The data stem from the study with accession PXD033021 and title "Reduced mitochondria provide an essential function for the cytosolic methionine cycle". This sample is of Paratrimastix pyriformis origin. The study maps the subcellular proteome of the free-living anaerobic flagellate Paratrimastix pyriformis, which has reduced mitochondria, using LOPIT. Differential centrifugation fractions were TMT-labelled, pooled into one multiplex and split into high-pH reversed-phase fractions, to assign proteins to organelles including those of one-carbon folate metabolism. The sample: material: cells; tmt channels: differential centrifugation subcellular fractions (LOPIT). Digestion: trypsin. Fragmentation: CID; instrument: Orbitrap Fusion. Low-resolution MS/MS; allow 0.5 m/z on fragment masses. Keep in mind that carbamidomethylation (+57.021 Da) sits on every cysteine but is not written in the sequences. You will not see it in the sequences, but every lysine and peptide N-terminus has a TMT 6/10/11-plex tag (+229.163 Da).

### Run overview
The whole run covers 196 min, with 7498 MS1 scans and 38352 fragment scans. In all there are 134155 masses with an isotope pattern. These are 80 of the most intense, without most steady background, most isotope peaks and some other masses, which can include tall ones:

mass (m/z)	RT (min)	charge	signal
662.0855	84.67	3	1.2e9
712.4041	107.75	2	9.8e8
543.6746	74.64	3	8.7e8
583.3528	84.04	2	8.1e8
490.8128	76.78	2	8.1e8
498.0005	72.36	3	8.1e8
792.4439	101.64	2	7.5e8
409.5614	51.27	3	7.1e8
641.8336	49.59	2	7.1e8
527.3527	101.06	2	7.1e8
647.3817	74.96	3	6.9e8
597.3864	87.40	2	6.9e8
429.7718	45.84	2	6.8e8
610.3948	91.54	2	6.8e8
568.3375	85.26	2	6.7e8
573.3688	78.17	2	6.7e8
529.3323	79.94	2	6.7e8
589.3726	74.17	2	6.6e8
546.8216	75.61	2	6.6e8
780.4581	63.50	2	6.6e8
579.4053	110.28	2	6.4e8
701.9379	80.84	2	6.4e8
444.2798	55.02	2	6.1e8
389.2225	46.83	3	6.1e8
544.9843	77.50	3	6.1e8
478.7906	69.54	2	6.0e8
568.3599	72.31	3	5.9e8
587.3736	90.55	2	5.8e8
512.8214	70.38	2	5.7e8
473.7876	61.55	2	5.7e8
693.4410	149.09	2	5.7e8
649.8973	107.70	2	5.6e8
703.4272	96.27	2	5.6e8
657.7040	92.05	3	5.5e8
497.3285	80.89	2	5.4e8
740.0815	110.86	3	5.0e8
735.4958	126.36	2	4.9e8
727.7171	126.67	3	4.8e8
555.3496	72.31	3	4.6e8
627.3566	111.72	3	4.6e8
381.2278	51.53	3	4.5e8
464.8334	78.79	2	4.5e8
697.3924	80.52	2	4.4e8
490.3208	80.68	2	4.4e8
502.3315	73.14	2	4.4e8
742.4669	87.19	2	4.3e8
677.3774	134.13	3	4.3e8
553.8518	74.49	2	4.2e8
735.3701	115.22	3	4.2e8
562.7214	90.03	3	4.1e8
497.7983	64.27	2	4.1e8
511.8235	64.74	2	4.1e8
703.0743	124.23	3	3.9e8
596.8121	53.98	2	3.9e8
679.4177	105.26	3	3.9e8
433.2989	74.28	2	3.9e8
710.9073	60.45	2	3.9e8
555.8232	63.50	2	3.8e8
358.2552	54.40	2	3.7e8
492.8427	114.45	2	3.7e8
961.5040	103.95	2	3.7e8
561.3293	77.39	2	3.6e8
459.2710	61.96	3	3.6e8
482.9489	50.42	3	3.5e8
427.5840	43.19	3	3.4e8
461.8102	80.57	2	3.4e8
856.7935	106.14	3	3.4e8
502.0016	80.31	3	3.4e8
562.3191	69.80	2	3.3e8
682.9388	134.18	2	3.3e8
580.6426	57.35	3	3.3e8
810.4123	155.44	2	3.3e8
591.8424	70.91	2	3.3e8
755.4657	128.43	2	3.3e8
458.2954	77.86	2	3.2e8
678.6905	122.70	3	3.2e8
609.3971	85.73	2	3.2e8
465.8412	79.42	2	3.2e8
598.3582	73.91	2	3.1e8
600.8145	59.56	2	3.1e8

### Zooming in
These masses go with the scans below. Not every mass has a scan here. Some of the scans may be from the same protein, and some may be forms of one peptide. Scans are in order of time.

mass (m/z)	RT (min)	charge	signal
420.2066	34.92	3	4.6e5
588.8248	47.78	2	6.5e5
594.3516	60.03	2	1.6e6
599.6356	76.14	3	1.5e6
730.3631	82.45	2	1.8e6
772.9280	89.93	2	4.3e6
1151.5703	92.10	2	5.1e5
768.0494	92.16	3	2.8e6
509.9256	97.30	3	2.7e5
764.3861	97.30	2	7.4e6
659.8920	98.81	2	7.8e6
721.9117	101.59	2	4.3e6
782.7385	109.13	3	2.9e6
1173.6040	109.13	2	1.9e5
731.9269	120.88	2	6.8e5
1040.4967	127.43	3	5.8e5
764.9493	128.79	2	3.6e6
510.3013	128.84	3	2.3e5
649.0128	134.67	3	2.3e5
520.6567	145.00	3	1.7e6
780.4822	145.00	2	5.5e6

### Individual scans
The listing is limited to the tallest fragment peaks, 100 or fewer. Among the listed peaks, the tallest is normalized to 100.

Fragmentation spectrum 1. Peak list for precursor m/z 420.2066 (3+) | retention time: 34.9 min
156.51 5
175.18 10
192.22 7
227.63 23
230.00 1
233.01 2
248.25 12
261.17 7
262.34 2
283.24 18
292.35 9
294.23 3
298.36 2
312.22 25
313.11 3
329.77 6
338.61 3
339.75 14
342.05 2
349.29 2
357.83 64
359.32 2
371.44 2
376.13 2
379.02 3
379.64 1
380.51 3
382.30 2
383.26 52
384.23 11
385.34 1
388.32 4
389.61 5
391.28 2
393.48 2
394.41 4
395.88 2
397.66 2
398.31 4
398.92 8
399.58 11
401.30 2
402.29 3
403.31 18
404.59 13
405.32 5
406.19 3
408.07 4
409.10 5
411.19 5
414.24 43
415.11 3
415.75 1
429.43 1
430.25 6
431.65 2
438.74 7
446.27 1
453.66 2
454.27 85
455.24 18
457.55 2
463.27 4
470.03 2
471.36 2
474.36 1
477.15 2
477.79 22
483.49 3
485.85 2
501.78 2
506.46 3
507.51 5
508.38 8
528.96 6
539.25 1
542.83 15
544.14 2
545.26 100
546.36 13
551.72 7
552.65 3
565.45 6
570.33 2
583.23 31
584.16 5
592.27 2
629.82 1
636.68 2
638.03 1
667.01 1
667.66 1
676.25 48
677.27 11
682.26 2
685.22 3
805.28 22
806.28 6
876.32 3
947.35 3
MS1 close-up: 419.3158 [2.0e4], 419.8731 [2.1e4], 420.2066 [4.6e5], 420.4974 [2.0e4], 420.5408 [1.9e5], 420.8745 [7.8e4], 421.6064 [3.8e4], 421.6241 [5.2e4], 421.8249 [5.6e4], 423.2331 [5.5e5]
Leading candidate: EADMEAAHR
How sure: very strong, 99%
Assigned peaks: [(175.18, "y1"), (312.22, "y2"), (383.26, "y3"), (454.27, "y4"), (227.63, "y4^2+"), (583.23, "y5"), (292.35, "y5^2+"), (357.83, "y6^2+"), (430.25, "b2"), (545.26, "b3"), (676.25, "b4"), (805.28, "b5"), (403.31, "b5^2+"), (876.32, "b6"), (438.74, "b6^2+"), (947.35, "b7"), (542.83, "b8^2+"), (283.24, "y5-18^2+"), (402.29, "a2"), (414.24, "precursor-18^3+"), (384.23, "y3 isotope"), (455.24, "y4 isotope"), (546.36, "b3 isotope"), (584.16, "y5 isotope"), (677.27, "b4 isotope"), (806.28, "b5 isotope")]

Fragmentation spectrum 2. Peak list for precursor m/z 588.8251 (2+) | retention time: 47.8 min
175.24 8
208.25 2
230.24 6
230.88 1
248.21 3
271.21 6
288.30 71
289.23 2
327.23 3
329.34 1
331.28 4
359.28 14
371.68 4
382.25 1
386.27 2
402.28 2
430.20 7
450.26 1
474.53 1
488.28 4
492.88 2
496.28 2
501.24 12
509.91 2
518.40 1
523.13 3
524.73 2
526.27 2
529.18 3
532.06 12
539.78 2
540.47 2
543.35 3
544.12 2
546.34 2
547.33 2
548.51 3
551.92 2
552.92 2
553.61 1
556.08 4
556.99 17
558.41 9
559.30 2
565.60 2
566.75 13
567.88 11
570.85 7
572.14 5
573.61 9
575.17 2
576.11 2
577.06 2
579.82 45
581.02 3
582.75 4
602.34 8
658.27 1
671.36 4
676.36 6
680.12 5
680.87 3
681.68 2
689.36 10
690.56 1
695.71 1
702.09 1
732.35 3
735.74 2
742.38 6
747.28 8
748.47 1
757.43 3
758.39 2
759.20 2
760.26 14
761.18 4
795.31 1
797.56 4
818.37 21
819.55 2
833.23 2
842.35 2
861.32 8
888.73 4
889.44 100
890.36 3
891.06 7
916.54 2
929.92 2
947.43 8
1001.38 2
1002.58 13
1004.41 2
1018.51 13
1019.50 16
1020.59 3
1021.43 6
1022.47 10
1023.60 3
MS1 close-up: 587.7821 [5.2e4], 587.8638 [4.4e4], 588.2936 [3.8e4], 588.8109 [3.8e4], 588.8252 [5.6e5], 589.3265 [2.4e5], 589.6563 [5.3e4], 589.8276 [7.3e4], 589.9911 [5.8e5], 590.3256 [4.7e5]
Leading candidate: EAATSAELR
How sure: very strong, 99%
Assigned peaks: [(175.24, "y1"), (488.28, "y4"), (676.36, "y6"), (747.28, "y7"), (818.37, "y8"), (359.28, "b1"), (430.20, "b2"), (501.24, "b3"), (602.34, "b4"), (689.36, "b5"), (760.26, "b6"), (889.44, "b7"), (1002.58, "b8"), (271.21, "y2-17"), (558.41, "y5-17"), (671.36, "b5-18"), (742.38, "b6-18"), (331.28, "a1"), (288.30, "y2 or y5^2+"), (579.82, "precursor-18^2+"), (559.30, "y5-17 isotope"), (690.56, "b5 isotope"), (748.47, "y7 isotope"), (761.18, "b6 isotope"), (819.55, "y8 isotope"), (890.36, "b7 isotope")]

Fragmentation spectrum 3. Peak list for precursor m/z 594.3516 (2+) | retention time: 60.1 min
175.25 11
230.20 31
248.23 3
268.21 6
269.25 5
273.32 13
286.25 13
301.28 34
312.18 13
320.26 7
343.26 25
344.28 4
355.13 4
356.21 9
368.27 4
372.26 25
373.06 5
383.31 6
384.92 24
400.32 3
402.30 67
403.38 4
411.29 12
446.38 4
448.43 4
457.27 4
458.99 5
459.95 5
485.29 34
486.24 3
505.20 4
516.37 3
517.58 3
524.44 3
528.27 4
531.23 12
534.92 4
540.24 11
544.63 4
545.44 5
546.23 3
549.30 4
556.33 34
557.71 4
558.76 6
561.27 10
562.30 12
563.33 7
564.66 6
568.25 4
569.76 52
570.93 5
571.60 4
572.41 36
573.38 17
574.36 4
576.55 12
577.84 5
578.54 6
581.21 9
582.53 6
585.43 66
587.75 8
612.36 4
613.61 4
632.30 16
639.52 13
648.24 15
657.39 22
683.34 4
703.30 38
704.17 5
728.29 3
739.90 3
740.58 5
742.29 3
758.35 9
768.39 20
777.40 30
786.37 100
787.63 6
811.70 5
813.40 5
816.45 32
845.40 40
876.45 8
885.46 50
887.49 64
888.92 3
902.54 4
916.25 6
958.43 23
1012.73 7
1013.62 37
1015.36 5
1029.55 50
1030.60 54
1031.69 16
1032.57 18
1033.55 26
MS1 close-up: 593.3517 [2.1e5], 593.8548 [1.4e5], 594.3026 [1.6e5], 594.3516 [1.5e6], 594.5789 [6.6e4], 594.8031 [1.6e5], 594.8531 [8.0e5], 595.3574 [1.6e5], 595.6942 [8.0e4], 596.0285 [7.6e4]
Leading candidate: AALATEVQR
How sure: very strong, 99%
Assigned peaks: [(175.25, "y1"), (402.30, "y3"), (531.23, "y4"), (632.30, "y5"), (703.30, "y6"), (816.45, "y7"), (887.49, "y8"), (301.28, "b1"), (372.26, "b2"), (485.29, "b3"), (556.33, "b4"), (657.39, "b5"), (786.37, "b6"), (885.46, "b7"), (1013.62, "b8"), (343.26, "y6-18^2+"), (768.39, "b6-18"), (273.32, "a1"), (457.27, "a3"), (585.43, "precursor-18^2+"), (373.06, "b2 isotope"), (403.38, "y3 isotope"), (486.24, "b3 isotope"), (704.17, "y6 isotope")]

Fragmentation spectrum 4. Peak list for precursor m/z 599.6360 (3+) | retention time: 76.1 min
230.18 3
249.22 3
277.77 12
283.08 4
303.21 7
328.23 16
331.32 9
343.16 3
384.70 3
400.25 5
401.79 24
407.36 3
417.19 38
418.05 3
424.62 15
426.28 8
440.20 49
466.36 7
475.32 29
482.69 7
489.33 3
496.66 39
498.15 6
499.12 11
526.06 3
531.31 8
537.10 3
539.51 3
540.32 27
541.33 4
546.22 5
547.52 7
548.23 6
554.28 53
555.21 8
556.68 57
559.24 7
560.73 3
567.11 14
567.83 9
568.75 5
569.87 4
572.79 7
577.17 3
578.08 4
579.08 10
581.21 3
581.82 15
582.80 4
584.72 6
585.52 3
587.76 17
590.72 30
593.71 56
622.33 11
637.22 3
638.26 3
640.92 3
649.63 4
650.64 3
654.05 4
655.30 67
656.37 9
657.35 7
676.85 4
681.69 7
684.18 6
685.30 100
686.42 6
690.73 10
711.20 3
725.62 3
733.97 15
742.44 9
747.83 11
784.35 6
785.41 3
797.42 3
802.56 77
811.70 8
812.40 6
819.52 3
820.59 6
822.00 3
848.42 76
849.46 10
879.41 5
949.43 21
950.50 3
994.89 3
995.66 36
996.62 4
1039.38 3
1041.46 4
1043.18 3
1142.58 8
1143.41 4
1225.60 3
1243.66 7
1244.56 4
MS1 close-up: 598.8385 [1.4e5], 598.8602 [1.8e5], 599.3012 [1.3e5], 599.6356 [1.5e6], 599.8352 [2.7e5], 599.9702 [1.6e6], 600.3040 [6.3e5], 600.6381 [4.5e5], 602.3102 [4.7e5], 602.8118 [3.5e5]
Leading candidate: TPAGEYFFTHNGAR
How sure: very strong, 99%
Assigned peaks: [(417.19, "y4"), (554.28, "y5"), (277.77, "y5^2+"), (655.30, "y6"), (328.23, "y6^2+"), (802.56, "y7"), (401.79, "y7^2+"), (949.43, "y8"), (475.32, "y8^2+"), (556.68, "y9^2+"), (733.97, "y13^2+"), (331.32, "b1"), (848.42, "b6"), (1142.58, "b8"), (1243.66, "b9"), (622.33, "b9^2+"), (690.73, "b10^2+"), (747.83, "b11^2+"), (811.70, "b13^2+"), (1225.60, "b9-18"), (685.30, "y12^2+ or b5"), (593.71, "precursor-18^3+"), (418.05, "y4 isotope"), (555.21, "y5 isotope"), (656.37, "y6 isotope"), (849.46, "b6 isotope"), (950.50, "y8 isotope"), (1143.41, "b8 isotope"), (1244.56, "b9 isotope")]

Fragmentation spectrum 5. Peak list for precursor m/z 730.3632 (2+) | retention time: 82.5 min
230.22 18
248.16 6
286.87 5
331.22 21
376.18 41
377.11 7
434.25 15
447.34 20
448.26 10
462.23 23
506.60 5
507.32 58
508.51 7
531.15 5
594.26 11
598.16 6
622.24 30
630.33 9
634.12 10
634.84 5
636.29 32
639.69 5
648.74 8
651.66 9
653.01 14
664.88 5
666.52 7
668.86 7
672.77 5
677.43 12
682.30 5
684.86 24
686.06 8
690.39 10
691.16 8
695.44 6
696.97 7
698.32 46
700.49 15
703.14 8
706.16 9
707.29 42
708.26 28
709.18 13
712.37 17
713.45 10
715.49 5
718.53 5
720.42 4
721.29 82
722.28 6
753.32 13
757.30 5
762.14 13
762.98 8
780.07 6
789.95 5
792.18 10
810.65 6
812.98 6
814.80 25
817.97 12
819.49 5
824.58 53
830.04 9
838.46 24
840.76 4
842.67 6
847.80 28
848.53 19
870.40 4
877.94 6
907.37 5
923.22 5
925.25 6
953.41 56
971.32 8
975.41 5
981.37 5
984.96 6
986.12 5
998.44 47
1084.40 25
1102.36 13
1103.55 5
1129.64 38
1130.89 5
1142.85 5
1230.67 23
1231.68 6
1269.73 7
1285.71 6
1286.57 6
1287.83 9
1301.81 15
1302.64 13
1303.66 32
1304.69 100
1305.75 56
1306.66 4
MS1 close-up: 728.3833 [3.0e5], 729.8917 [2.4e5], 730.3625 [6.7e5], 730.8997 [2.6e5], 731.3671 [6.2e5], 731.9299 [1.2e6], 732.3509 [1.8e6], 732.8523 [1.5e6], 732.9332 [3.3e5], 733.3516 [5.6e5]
Leading candidate: TMCMAEMK
How sure: very strong, 99%
Assigned peaks: [(376.18, "y1"), (507.32, "y2"), (636.29, "y3"), (707.29, "y4"), (838.46, "y5"), (998.44, "y6"), (1129.64, "y7"), (331.22, "b1"), (462.23, "b2"), (622.24, "b3"), (753.32, "b4"), (953.41, "b6"), (1084.40, "b7"), (690.39, "y4-17"), (981.37, "y6-17"), (434.25, "a2"), (594.26, "a3"), (721.29, "precursor-18^2+"), (377.11, "y1 isotope"), (508.51, "y2 isotope")]

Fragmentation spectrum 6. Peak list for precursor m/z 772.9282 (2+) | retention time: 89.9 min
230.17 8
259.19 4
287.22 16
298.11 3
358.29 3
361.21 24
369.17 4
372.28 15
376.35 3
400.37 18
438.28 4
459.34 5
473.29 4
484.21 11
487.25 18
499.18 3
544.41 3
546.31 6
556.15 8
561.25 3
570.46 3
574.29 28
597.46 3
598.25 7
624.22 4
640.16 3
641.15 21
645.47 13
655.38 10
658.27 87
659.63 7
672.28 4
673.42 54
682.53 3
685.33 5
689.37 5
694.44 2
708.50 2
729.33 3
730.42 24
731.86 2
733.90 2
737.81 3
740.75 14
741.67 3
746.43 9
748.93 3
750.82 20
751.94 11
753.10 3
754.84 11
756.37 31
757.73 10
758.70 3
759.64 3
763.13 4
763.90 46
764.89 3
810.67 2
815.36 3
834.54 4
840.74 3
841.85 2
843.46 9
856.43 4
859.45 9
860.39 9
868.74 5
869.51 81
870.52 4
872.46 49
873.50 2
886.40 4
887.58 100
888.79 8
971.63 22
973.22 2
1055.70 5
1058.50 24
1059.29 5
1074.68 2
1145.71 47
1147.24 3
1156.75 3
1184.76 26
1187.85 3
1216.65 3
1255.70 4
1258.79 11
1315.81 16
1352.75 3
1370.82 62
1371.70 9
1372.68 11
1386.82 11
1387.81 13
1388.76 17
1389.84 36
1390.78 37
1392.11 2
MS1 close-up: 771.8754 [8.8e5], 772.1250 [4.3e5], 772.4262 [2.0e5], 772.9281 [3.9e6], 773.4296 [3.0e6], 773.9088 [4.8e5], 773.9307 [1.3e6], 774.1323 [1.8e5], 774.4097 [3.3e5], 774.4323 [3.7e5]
Leading candidate: GLSSVTIPAEADR
How sure: very strong, 99%
Assigned peaks: [(361.21, "y3"), (561.25, "y5"), (658.27, "y6"), (872.46, "y8"), (971.63, "y9"), (1058.50, "y10"), (1145.71, "y11"), (1258.79, "y12"), (287.22, "b1"), (400.37, "b2"), (487.25, "b3"), (574.29, "b4"), (673.42, "b5"), (887.58, "b7"), (1055.70, "b9"), (1184.76, "b10"), (1255.70, "b11"), (1370.82, "b12"), (473.29, "y4-17"), (655.38, "b5-18"), (756.37, "b6-18"), (869.51, "b7-18"), (1352.75, "b12-18"), (259.19, "a1"), (372.28, "a2"), (459.34, "a3"), (546.31, "a4"), (645.47, "a5"), (1156.75, "a10"), (763.90, "precursor-18^2+"), (870.52, "b7-18 isotope"), (873.50, "y8 isotope"), (1371.70, "b12 isotope")]

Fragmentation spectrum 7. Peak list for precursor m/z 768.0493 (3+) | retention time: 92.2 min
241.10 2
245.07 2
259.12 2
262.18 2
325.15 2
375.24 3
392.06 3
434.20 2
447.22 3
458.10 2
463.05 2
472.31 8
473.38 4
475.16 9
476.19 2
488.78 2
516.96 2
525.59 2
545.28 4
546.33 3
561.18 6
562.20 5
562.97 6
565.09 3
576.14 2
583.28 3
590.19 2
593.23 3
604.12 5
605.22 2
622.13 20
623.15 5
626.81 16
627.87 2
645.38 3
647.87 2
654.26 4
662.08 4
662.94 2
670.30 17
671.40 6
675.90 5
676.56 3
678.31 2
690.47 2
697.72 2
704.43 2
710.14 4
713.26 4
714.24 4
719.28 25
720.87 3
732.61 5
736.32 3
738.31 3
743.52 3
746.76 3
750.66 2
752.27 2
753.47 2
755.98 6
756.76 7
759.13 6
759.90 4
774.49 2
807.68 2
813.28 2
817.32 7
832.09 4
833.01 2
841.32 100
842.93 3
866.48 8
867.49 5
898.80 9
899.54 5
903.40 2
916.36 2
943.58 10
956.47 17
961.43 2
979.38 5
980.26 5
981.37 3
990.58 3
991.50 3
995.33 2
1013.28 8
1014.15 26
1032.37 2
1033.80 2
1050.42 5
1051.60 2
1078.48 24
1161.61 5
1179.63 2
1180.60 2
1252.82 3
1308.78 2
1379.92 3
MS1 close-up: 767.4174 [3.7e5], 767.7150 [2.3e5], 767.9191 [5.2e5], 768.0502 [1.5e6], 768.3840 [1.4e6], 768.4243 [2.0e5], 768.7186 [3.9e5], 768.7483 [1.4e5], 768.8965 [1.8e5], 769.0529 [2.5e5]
Leading candidate: EIPTPVQEEAKDDDEE
How sure: very strong, 99%
Assigned peaks: [(392.06, "y3"), (622.13, "y5"), (979.38, "y6"), (1050.42, "y7"), (719.28, "y10^2+"), (472.31, "b2"), (670.30, "b4"), (866.48, "b6"), (626.81, "b9^2+"), (841.32, "b11^2+"), (898.80, "b12^2+"), (956.47, "b13^2+"), (1078.48, "b15^2+"), (604.12, "y5-18"), (961.43, "y6-18"), (605.22, "y5-18 isotope"), (623.15, "y5 isotope"), (671.40, "b4 isotope"), (1051.60, "y7 isotope")]

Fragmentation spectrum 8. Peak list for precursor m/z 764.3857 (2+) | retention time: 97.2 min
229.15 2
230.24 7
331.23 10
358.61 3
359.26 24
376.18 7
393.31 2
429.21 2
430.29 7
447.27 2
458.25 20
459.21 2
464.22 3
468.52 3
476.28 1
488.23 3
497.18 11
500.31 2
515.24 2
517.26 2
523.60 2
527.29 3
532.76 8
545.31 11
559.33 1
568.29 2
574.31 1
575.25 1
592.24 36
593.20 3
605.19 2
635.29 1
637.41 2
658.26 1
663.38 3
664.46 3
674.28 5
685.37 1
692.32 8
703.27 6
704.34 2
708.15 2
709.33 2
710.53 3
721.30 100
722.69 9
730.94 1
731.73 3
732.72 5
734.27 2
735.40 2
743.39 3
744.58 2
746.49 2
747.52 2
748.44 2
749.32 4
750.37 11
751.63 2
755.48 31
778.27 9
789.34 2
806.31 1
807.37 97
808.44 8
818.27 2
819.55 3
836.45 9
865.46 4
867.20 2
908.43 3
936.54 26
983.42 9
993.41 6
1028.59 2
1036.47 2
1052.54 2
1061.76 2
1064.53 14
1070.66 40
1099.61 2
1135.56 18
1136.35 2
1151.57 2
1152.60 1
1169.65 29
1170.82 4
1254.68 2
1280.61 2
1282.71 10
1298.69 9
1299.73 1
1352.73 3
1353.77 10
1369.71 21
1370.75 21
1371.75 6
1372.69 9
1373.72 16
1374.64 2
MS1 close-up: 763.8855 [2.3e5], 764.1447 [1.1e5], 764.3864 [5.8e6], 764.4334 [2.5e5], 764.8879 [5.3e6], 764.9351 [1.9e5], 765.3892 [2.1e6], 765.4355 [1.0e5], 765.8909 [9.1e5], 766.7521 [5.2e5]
Leading candidate: EVSFDEGAAFAR
How sure: very strong, 99%
Assigned peaks: [(393.31, "y3"), (464.22, "y4"), (592.24, "y6"), (721.30, "y7"), (836.45, "y8"), (983.42, "y9"), (1070.66, "y10"), (1169.65, "y11"), (359.26, "b1"), (458.25, "b2"), (545.31, "b3"), (692.32, "b4"), (807.37, "b5"), (936.54, "b6"), (993.41, "b7"), (1064.53, "b8"), (1135.56, "b9"), (1282.71, "b10"), (1353.77, "b11"), (376.18, "y3-17"), (703.27, "y7-18"), (527.29, "b3-18"), (674.28, "b4-18"), (789.34, "b5-18"), (331.23, "a1"), (430.29, "a2"), (908.43, "a6"), (755.48, "precursor-18^2+"), (459.21, "b2 isotope"), (593.20, "y6 isotope"), (808.44, "b5 isotope"), (1170.82, "y11 isotope")]

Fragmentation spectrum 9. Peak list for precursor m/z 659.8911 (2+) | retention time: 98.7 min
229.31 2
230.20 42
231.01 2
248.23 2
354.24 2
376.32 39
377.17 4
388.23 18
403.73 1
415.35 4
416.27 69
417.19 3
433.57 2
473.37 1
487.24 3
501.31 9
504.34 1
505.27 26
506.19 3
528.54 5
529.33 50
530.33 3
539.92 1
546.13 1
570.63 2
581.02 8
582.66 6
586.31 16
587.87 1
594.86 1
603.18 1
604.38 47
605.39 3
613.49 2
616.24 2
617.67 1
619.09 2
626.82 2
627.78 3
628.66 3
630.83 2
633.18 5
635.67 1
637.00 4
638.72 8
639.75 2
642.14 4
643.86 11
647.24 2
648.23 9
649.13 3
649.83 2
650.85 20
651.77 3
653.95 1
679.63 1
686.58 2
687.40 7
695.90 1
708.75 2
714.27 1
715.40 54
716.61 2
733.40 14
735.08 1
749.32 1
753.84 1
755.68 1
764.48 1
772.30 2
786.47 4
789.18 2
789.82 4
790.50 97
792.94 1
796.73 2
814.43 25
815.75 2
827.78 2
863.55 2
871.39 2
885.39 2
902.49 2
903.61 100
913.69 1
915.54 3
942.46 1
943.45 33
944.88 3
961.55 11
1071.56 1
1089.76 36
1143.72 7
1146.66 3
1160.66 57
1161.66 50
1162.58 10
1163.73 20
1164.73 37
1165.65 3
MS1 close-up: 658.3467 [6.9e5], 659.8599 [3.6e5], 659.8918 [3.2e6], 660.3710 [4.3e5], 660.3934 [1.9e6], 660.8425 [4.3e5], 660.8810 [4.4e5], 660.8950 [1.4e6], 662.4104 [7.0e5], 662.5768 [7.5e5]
Leading candidate: WLGEVEK
How sure: very strong, 99%
Assigned peaks: [(376.32, "y1"), (505.27, "y2"), (604.38, "y3"), (733.40, "y4"), (790.50, "y5"), (903.61, "y6"), (416.27, "b1"), (529.33, "b2"), (586.31, "b3"), (715.40, "b4"), (814.43, "b5"), (943.45, "b6"), (487.24, "y2-18"), (388.23, "a1"), (501.31, "a2"), (687.40, "a4"), (786.47, "a5"), (915.54, "a6"), (650.85, "precursor-18^2+"), (377.17, "y1 isotope"), (417.19, "b1 isotope"), (506.19, "y2 isotope"), (530.33, "b2 isotope"), (605.39, "y3 isotope")]

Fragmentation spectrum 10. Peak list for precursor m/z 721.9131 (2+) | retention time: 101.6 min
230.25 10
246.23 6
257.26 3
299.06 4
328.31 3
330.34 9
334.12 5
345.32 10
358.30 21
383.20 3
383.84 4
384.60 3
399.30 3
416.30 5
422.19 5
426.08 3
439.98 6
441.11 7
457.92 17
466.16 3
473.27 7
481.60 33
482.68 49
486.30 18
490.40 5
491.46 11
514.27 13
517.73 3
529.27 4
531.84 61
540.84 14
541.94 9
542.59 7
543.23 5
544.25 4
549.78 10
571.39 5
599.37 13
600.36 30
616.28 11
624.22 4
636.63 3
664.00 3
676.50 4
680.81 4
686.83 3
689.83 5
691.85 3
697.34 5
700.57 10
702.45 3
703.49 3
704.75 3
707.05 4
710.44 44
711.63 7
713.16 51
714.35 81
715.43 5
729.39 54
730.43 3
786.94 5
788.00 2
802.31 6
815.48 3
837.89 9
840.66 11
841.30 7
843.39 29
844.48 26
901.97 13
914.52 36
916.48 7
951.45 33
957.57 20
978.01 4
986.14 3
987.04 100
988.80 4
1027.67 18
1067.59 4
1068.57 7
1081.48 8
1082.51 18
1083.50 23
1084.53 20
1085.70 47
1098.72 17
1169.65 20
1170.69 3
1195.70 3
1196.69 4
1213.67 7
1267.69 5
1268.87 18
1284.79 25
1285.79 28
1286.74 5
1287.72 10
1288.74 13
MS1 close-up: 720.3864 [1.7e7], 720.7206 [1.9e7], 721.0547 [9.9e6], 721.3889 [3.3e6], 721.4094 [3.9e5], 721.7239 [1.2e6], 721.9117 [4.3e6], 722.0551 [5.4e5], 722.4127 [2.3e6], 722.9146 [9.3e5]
Leading candidate: QQLDEALAAVR
How sure: very strong, 99%
Assigned peaks: [(345.32, "y3"), (416.30, "y4"), (600.36, "y6"), (729.39, "y7"), (844.48, "y8"), (957.57, "y9"), (1085.70, "y10"), (358.30, "b1"), (486.30, "b2"), (599.37, "b3"), (714.35, "b4"), (843.39, "b5"), (914.52, "b6"), (1027.67, "b7"), (1098.72, "b8"), (1169.65, "b9"), (1268.87, "b10"), (257.26, "y2-17"), (328.31, "y3-17"), (399.30, "y4-17"), (1067.59, "y10-18"), (1068.57, "y10-17"), (697.34, "b4-17"), (330.34, "a1"), (571.39, "a3"), (815.48, "a5"), (713.16, "precursor-18^2+"), (715.43, "b4 isotope"), (730.43, "y7 isotope"), (1170.69, "b9 isotope")]

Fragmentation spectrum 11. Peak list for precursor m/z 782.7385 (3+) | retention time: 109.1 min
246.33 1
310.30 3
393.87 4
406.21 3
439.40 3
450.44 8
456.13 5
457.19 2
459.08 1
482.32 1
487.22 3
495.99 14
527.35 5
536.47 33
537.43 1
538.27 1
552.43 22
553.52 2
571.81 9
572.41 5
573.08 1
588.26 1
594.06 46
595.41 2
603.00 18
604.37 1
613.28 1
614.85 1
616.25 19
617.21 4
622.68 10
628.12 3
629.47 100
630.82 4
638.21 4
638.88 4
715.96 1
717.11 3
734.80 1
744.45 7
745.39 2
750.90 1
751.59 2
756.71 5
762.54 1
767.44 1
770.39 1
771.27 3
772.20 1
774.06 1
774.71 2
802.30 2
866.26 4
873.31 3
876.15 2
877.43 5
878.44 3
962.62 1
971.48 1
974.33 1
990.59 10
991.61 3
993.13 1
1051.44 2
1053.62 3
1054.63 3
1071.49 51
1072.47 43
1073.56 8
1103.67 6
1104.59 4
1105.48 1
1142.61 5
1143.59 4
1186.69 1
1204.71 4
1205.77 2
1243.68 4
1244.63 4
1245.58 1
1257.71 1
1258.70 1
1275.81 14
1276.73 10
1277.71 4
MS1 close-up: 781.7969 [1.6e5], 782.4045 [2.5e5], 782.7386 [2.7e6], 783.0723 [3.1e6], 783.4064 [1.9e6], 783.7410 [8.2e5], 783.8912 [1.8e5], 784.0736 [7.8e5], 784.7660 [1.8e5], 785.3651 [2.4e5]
Leading candidate: GTVTECLITAPTEQPLCAR
How sure: very strong, 99%
Assigned peaks: [(406.21, "y3"), (616.25, "y5"), (744.45, "y6"), (1071.49, "y9"), (536.47, "y9^2+"), (1142.61, "y10"), (571.81, "y10^2+"), (1243.68, "y11"), (622.68, "y11^2+"), (877.43, "b6"), (990.59, "b7"), (495.99, "b7^2+"), (1103.67, "b8"), (552.43, "b8^2+"), (1204.71, "b9"), (603.00, "b9^2+"), (1275.81, "b10"), (527.35, "y9-18^2+"), (594.06, "b9-18^2+"), (629.47, "b10-18^2+"), (617.21, "y5 isotope"), (745.39, "y6 isotope"), (878.44, "b6 isotope"), (991.61, "b7 isotope"), (1072.47, "y9 isotope"), (1104.59, "b8 isotope"), (1143.59, "y10 isotope"), (1205.77, "b9 isotope"), (1276.73, "b10 isotope")]

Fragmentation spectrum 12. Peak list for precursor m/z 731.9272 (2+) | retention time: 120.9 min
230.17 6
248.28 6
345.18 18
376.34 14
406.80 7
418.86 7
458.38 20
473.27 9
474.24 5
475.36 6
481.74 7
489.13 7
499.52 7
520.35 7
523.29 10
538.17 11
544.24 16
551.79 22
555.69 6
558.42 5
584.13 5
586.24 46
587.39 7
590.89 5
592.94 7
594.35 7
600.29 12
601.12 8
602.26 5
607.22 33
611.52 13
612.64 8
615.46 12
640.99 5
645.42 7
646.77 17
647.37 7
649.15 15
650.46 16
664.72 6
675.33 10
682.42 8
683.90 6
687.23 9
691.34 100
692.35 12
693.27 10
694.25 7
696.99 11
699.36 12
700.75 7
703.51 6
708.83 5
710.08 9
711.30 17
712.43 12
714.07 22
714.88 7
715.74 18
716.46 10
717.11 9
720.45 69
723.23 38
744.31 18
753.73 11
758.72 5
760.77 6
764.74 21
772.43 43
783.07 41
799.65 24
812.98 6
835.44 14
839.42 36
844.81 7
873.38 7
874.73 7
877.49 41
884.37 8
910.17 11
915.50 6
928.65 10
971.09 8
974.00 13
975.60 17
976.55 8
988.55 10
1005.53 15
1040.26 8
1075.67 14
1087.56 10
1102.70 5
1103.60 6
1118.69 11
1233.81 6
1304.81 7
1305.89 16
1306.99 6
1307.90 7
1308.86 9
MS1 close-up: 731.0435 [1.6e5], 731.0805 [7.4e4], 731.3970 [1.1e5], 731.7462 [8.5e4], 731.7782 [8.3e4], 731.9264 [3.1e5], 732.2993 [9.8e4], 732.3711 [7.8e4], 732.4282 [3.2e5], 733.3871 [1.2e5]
Leading candidate: DLQWPAFK
How sure: very strong, 99%
Assigned peaks: [(376.34, "y1"), (523.29, "y2"), (594.35, "y3"), (691.34, "y4"), (877.49, "y5"), (1005.53, "y6"), (1118.69, "y7"), (345.18, "b1"), (458.38, "b2"), (586.24, "b3"), (772.43, "b4"), (1087.56, "b7"), (988.55, "y6-17"), (558.42, "a3"), (723.23, "precursor-18^2+"), (587.39, "b3 isotope"), (692.35, "y4 isotope")]

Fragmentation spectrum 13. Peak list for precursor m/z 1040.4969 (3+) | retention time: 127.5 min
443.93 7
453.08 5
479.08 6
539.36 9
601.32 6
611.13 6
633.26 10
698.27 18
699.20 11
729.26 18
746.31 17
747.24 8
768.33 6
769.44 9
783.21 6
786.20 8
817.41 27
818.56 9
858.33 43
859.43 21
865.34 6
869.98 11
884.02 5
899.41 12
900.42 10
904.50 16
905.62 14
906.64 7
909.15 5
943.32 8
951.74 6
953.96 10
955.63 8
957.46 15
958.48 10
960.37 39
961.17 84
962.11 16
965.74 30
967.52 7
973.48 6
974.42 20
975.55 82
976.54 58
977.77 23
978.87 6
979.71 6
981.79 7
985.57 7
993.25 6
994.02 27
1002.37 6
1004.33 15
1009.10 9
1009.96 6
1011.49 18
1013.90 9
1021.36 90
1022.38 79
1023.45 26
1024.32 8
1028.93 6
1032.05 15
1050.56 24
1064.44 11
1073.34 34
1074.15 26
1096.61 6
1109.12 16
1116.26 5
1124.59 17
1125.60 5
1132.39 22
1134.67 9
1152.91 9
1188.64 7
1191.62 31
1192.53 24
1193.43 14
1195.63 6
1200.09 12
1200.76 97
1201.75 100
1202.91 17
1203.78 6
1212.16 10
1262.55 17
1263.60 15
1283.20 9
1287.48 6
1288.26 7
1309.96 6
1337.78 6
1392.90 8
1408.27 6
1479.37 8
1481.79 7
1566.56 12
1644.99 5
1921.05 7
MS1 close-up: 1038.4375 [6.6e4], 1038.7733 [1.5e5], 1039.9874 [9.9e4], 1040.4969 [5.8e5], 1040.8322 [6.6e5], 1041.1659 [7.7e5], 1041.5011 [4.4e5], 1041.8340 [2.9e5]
Leading candidate: FQQIASAPQPGSLSSEAGIYCCTFDR
How sure: very strong, 99%
Assigned peaks: [(698.27, "y5"), (858.33, "y6"), (1021.36, "y7"), (1191.62, "y9"), (1262.55, "y10"), (783.21, "y13^2+"), (960.37, "y17^2+"), (1073.34, "y19^2+"), (633.26, "b3"), (746.31, "b4"), (817.41, "b5"), (904.50, "b6"), (975.55, "b7"), (1200.76, "b9"), (1004.33, "y7-17"), (957.46, "b7-18"), (1337.78, "b11-17"), (1064.44, "y19-17^2+ or y19-18^2+"), (747.24, "b4 isotope"), (818.56, "b5 isotope"), (859.43, "y6 isotope"), (976.54, "b7 isotope"), (1192.53, "y9 isotope"), (1263.60, "y10 isotope")]

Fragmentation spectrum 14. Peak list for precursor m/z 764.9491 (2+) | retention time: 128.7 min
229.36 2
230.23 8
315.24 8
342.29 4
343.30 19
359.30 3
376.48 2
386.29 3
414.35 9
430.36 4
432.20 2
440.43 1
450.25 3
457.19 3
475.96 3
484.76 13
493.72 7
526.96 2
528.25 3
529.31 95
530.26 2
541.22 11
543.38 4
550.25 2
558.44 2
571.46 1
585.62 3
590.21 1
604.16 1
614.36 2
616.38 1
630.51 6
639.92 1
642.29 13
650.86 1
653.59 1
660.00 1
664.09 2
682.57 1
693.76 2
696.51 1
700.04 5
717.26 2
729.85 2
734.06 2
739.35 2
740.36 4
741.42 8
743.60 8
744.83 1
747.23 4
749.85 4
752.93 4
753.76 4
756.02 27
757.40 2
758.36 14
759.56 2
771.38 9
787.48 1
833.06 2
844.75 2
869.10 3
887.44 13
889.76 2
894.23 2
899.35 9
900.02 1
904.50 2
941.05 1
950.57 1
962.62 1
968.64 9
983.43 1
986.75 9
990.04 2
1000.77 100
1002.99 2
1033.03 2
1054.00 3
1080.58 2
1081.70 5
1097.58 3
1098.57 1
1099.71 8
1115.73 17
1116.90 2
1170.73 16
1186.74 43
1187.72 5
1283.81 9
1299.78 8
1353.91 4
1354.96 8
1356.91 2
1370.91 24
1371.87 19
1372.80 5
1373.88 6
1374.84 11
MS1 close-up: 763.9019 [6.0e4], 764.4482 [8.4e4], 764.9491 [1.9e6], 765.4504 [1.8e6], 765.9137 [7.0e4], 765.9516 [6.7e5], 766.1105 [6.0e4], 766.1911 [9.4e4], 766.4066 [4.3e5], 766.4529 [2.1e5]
Leading candidate: LADLEQSLALAR
How sure: very strong, 99%
Assigned peaks: [(359.30, "y3"), (430.36, "y4"), (543.38, "y5"), (630.51, "y6"), (758.36, "y7"), (887.44, "y8"), (1000.77, "y9"), (1115.73, "y10"), (1186.74, "y11"), (343.30, "b1"), (414.35, "b2"), (529.31, "b3"), (642.29, "b4"), (771.38, "b5"), (899.35, "b6"), (986.75, "b7"), (1099.71, "b8"), (1170.73, "b9"), (1283.81, "b10"), (1354.96, "b11"), (342.29, "y3-17"), (740.36, "y7-18"), (741.42, "y7-17"), (1097.58, "y10-18"), (968.64, "b7-18"), (1081.70, "b8-18"), (315.24, "a1"), (386.29, "a2"), (743.60, "a5"), (756.02, "precursor-18^2+"), (530.26, "b3 isotope"), (1116.90, "y10 isotope"), (1187.72, "y11 isotope")]

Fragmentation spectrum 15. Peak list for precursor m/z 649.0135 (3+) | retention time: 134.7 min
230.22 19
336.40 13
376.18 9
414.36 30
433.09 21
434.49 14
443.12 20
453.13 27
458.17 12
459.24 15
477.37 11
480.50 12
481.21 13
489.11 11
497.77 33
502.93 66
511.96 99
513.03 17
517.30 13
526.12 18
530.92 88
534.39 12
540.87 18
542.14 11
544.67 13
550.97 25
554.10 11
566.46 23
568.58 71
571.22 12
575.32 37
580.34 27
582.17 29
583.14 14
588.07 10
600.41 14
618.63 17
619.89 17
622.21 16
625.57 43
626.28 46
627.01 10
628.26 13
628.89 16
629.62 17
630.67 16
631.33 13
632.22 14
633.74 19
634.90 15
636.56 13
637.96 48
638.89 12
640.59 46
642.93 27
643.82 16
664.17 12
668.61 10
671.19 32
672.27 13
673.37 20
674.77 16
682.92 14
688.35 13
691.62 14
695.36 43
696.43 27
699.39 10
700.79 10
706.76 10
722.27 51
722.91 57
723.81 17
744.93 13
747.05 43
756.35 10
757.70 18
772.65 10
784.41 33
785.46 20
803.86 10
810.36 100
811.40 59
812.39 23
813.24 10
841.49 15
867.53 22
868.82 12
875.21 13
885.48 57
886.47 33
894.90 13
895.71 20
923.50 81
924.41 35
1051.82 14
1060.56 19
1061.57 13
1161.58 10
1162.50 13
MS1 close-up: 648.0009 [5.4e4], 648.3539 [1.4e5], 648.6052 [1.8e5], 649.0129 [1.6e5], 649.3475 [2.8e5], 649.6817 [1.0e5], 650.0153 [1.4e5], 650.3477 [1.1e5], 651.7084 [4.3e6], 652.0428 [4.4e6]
Leading candidate: ALPCLTHLDLEMFR
How sure: very strong, 99%
Assigned peaks: [(453.13, "y3"), (582.17, "y4"), (695.36, "y5"), (810.36, "y6"), (923.50, "y7"), (1060.56, "y8"), (530.92, "y8^2+"), (1161.58, "y9"), (637.96, "y10^2+"), (414.36, "b2"), (784.41, "b5"), (885.48, "b6"), (511.96, "b7^2+"), (568.58, "b8^2+"), (626.28, "b9^2+"), (747.05, "b11^2+"), (502.93, "b7-18^2+"), (583.14, "y4 isotope"), (785.46, "b5 isotope"), (811.40, "y6 isotope"), (886.47, "b6 isotope"), (924.41, "y7 isotope"), (1061.57, "y8 isotope")]

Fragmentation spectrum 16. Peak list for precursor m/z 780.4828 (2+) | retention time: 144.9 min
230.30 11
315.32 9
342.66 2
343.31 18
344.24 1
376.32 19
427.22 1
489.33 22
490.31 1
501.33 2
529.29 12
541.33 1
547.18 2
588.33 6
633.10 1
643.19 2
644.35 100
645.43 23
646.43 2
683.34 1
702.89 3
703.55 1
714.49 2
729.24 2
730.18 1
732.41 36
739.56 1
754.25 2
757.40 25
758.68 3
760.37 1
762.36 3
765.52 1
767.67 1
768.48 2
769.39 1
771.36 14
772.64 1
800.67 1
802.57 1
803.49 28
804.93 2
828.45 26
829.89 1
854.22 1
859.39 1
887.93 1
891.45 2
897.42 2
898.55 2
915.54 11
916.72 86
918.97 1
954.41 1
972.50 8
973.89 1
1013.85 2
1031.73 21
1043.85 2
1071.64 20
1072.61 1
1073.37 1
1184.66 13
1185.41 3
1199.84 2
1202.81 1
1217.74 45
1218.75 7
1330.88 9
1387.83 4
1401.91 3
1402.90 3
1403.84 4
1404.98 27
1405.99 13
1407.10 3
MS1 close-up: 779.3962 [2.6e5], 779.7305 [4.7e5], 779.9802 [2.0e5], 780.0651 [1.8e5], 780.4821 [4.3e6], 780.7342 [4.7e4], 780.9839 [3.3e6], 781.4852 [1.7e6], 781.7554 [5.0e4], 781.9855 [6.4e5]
Leading candidate: IWDLASGVLK
How sure: very strong, 99%
Assigned peaks: [(376.32, "y1"), (489.33, "y2"), (588.33, "y3"), (645.43, "y4"), (732.41, "y5"), (803.49, "y6"), (916.72, "y7"), (1031.73, "y8"), (1217.74, "y9"), (343.31, "b1"), (529.29, "b2"), (644.35, "b3"), (757.40, "b4"), (828.45, "b5"), (915.54, "b6"), (972.50, "b7"), (1071.64, "b8"), (1184.66, "b9"), (898.55, "y7-18"), (897.42, "b6-18"), (315.32, "a1"), (771.36, "precursor-18^2+"), (490.31, "y2 isotope"), (646.43, "y4 isotope"), (1072.61, "b8 isotope"), (1218.75, "y9 isotope")]

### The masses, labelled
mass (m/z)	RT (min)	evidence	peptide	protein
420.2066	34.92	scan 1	EADMEAAHR	Uncharacterized protein (A0ABQ8UME4)
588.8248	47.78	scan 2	EAATSAELR	Uncharacterized protein (A0ABQ8UME4)
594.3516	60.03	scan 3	AALATEVQR	Uncharacterized protein (A0ABQ8UME4)
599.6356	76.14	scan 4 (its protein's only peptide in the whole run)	TPAGEYFFTHNGAR	B30.2/SPRY domain-containing protein (A0ABQ8UBA0) (rests on one peptide)
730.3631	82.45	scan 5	TMCMAEMK	Queuine tRNA-ribosyltransferase catalytic subunit 1 (A0ABQ8UKM3)
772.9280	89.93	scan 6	GLSSVTIPAEADR	Uncharacterized protein (A0ABQ8UBX3)
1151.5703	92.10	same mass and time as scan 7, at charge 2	EIPTPVQEEAKDDDEE	Queuine tRNA-ribosyltransferase catalytic subunit 1 (A0ABQ8UKM3)
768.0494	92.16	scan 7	EIPTPVQEEAKDDDEE	Queuine tRNA-ribosyltransferase catalytic subunit 1 (A0ABQ8UKM3)
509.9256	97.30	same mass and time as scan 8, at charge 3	EVSFDEGAAFAR	Ras-related protein RABC1 (A0ABQ8UFP7)
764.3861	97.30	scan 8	EVSFDEGAAFAR	Ras-related protein RABC1 (A0ABQ8UFP7)
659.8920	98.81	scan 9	WLGEVEK	Ras-related protein RABC1 (A0ABQ8UFP7)
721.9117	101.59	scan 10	QQLDEALAAVR	Uncharacterized protein (A0ABQ8UME4)
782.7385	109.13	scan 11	GTVTECLITAPTEQPLCAR	Uncharacterized protein (A0ABQ8UBX3)
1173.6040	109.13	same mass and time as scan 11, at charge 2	GTVTECLITAPTEQPLCAR	Uncharacterized protein (A0ABQ8UBX3)
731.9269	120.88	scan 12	DLQWPAFK	Ras-related protein RABC1 (A0ABQ8UFP7)
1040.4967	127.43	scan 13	FQQIASAPQPGSLSSEAGIYCCTFDR	Pre-mRNA-splicing factor prp5 (A0ABQ8UP91)
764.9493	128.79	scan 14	LADLEQSLALAR	Uncharacterized protein (A0ABQ8UME4)
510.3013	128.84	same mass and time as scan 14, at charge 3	LADLEQSLALAR	Uncharacterized protein (A0ABQ8UME4)
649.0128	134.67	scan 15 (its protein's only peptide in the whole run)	ALPCLTHLDLEMFR	Uncharacterized protein (A0ABQ8UZ50) (rests on one peptide)
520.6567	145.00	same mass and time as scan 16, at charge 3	IWDLASGVLK	Pre-mRNA-splicing factor prp5 (A0ABQ8UP91)
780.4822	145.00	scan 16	IWDLASGVLK	Pre-mRNA-splicing factor prp5 (A0ABQ8UP91)

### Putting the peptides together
- Scans 1, 2, 3, 10 and 14: 5 peptides of Uncharacterized protein (PAPYR_4969, A0ABQ8UME4). These scans cover residues 635-643, 899-907, 986-994, 1030-1041 and 1056-1066 of its 1233 residues.
- Scans 5 and 7: 2 peptides of Queuine tRNA-ribosyltransferase catalytic subunit 1 (PAPYR_5699, A0ABQ8UKM3). These scans cover residues 218-225 and 424-439 of its 439 residues.
- Scans 6 and 11: 2 peptides of Uncharacterized protein (PAPYR_7904, A0ABQ8UBX3). These scans cover residues 30-42 and 119-137 of its 281 residues.
- Scans 8, 9 and 12: 3 peptides of Ras-related protein RABC1 (PAPYR_8678, A0ABQ8UFP7). These scans cover residues 348-355, 516-522 and 544-555 of its 629 residues.
- Scans 13 and 16: 2 peptides of Pre-mRNA-splicing factor prp5 (PAPYR_3289, A0ABQ8UP91). These scans cover residues 172-181 and 390-415 of its 456 residues.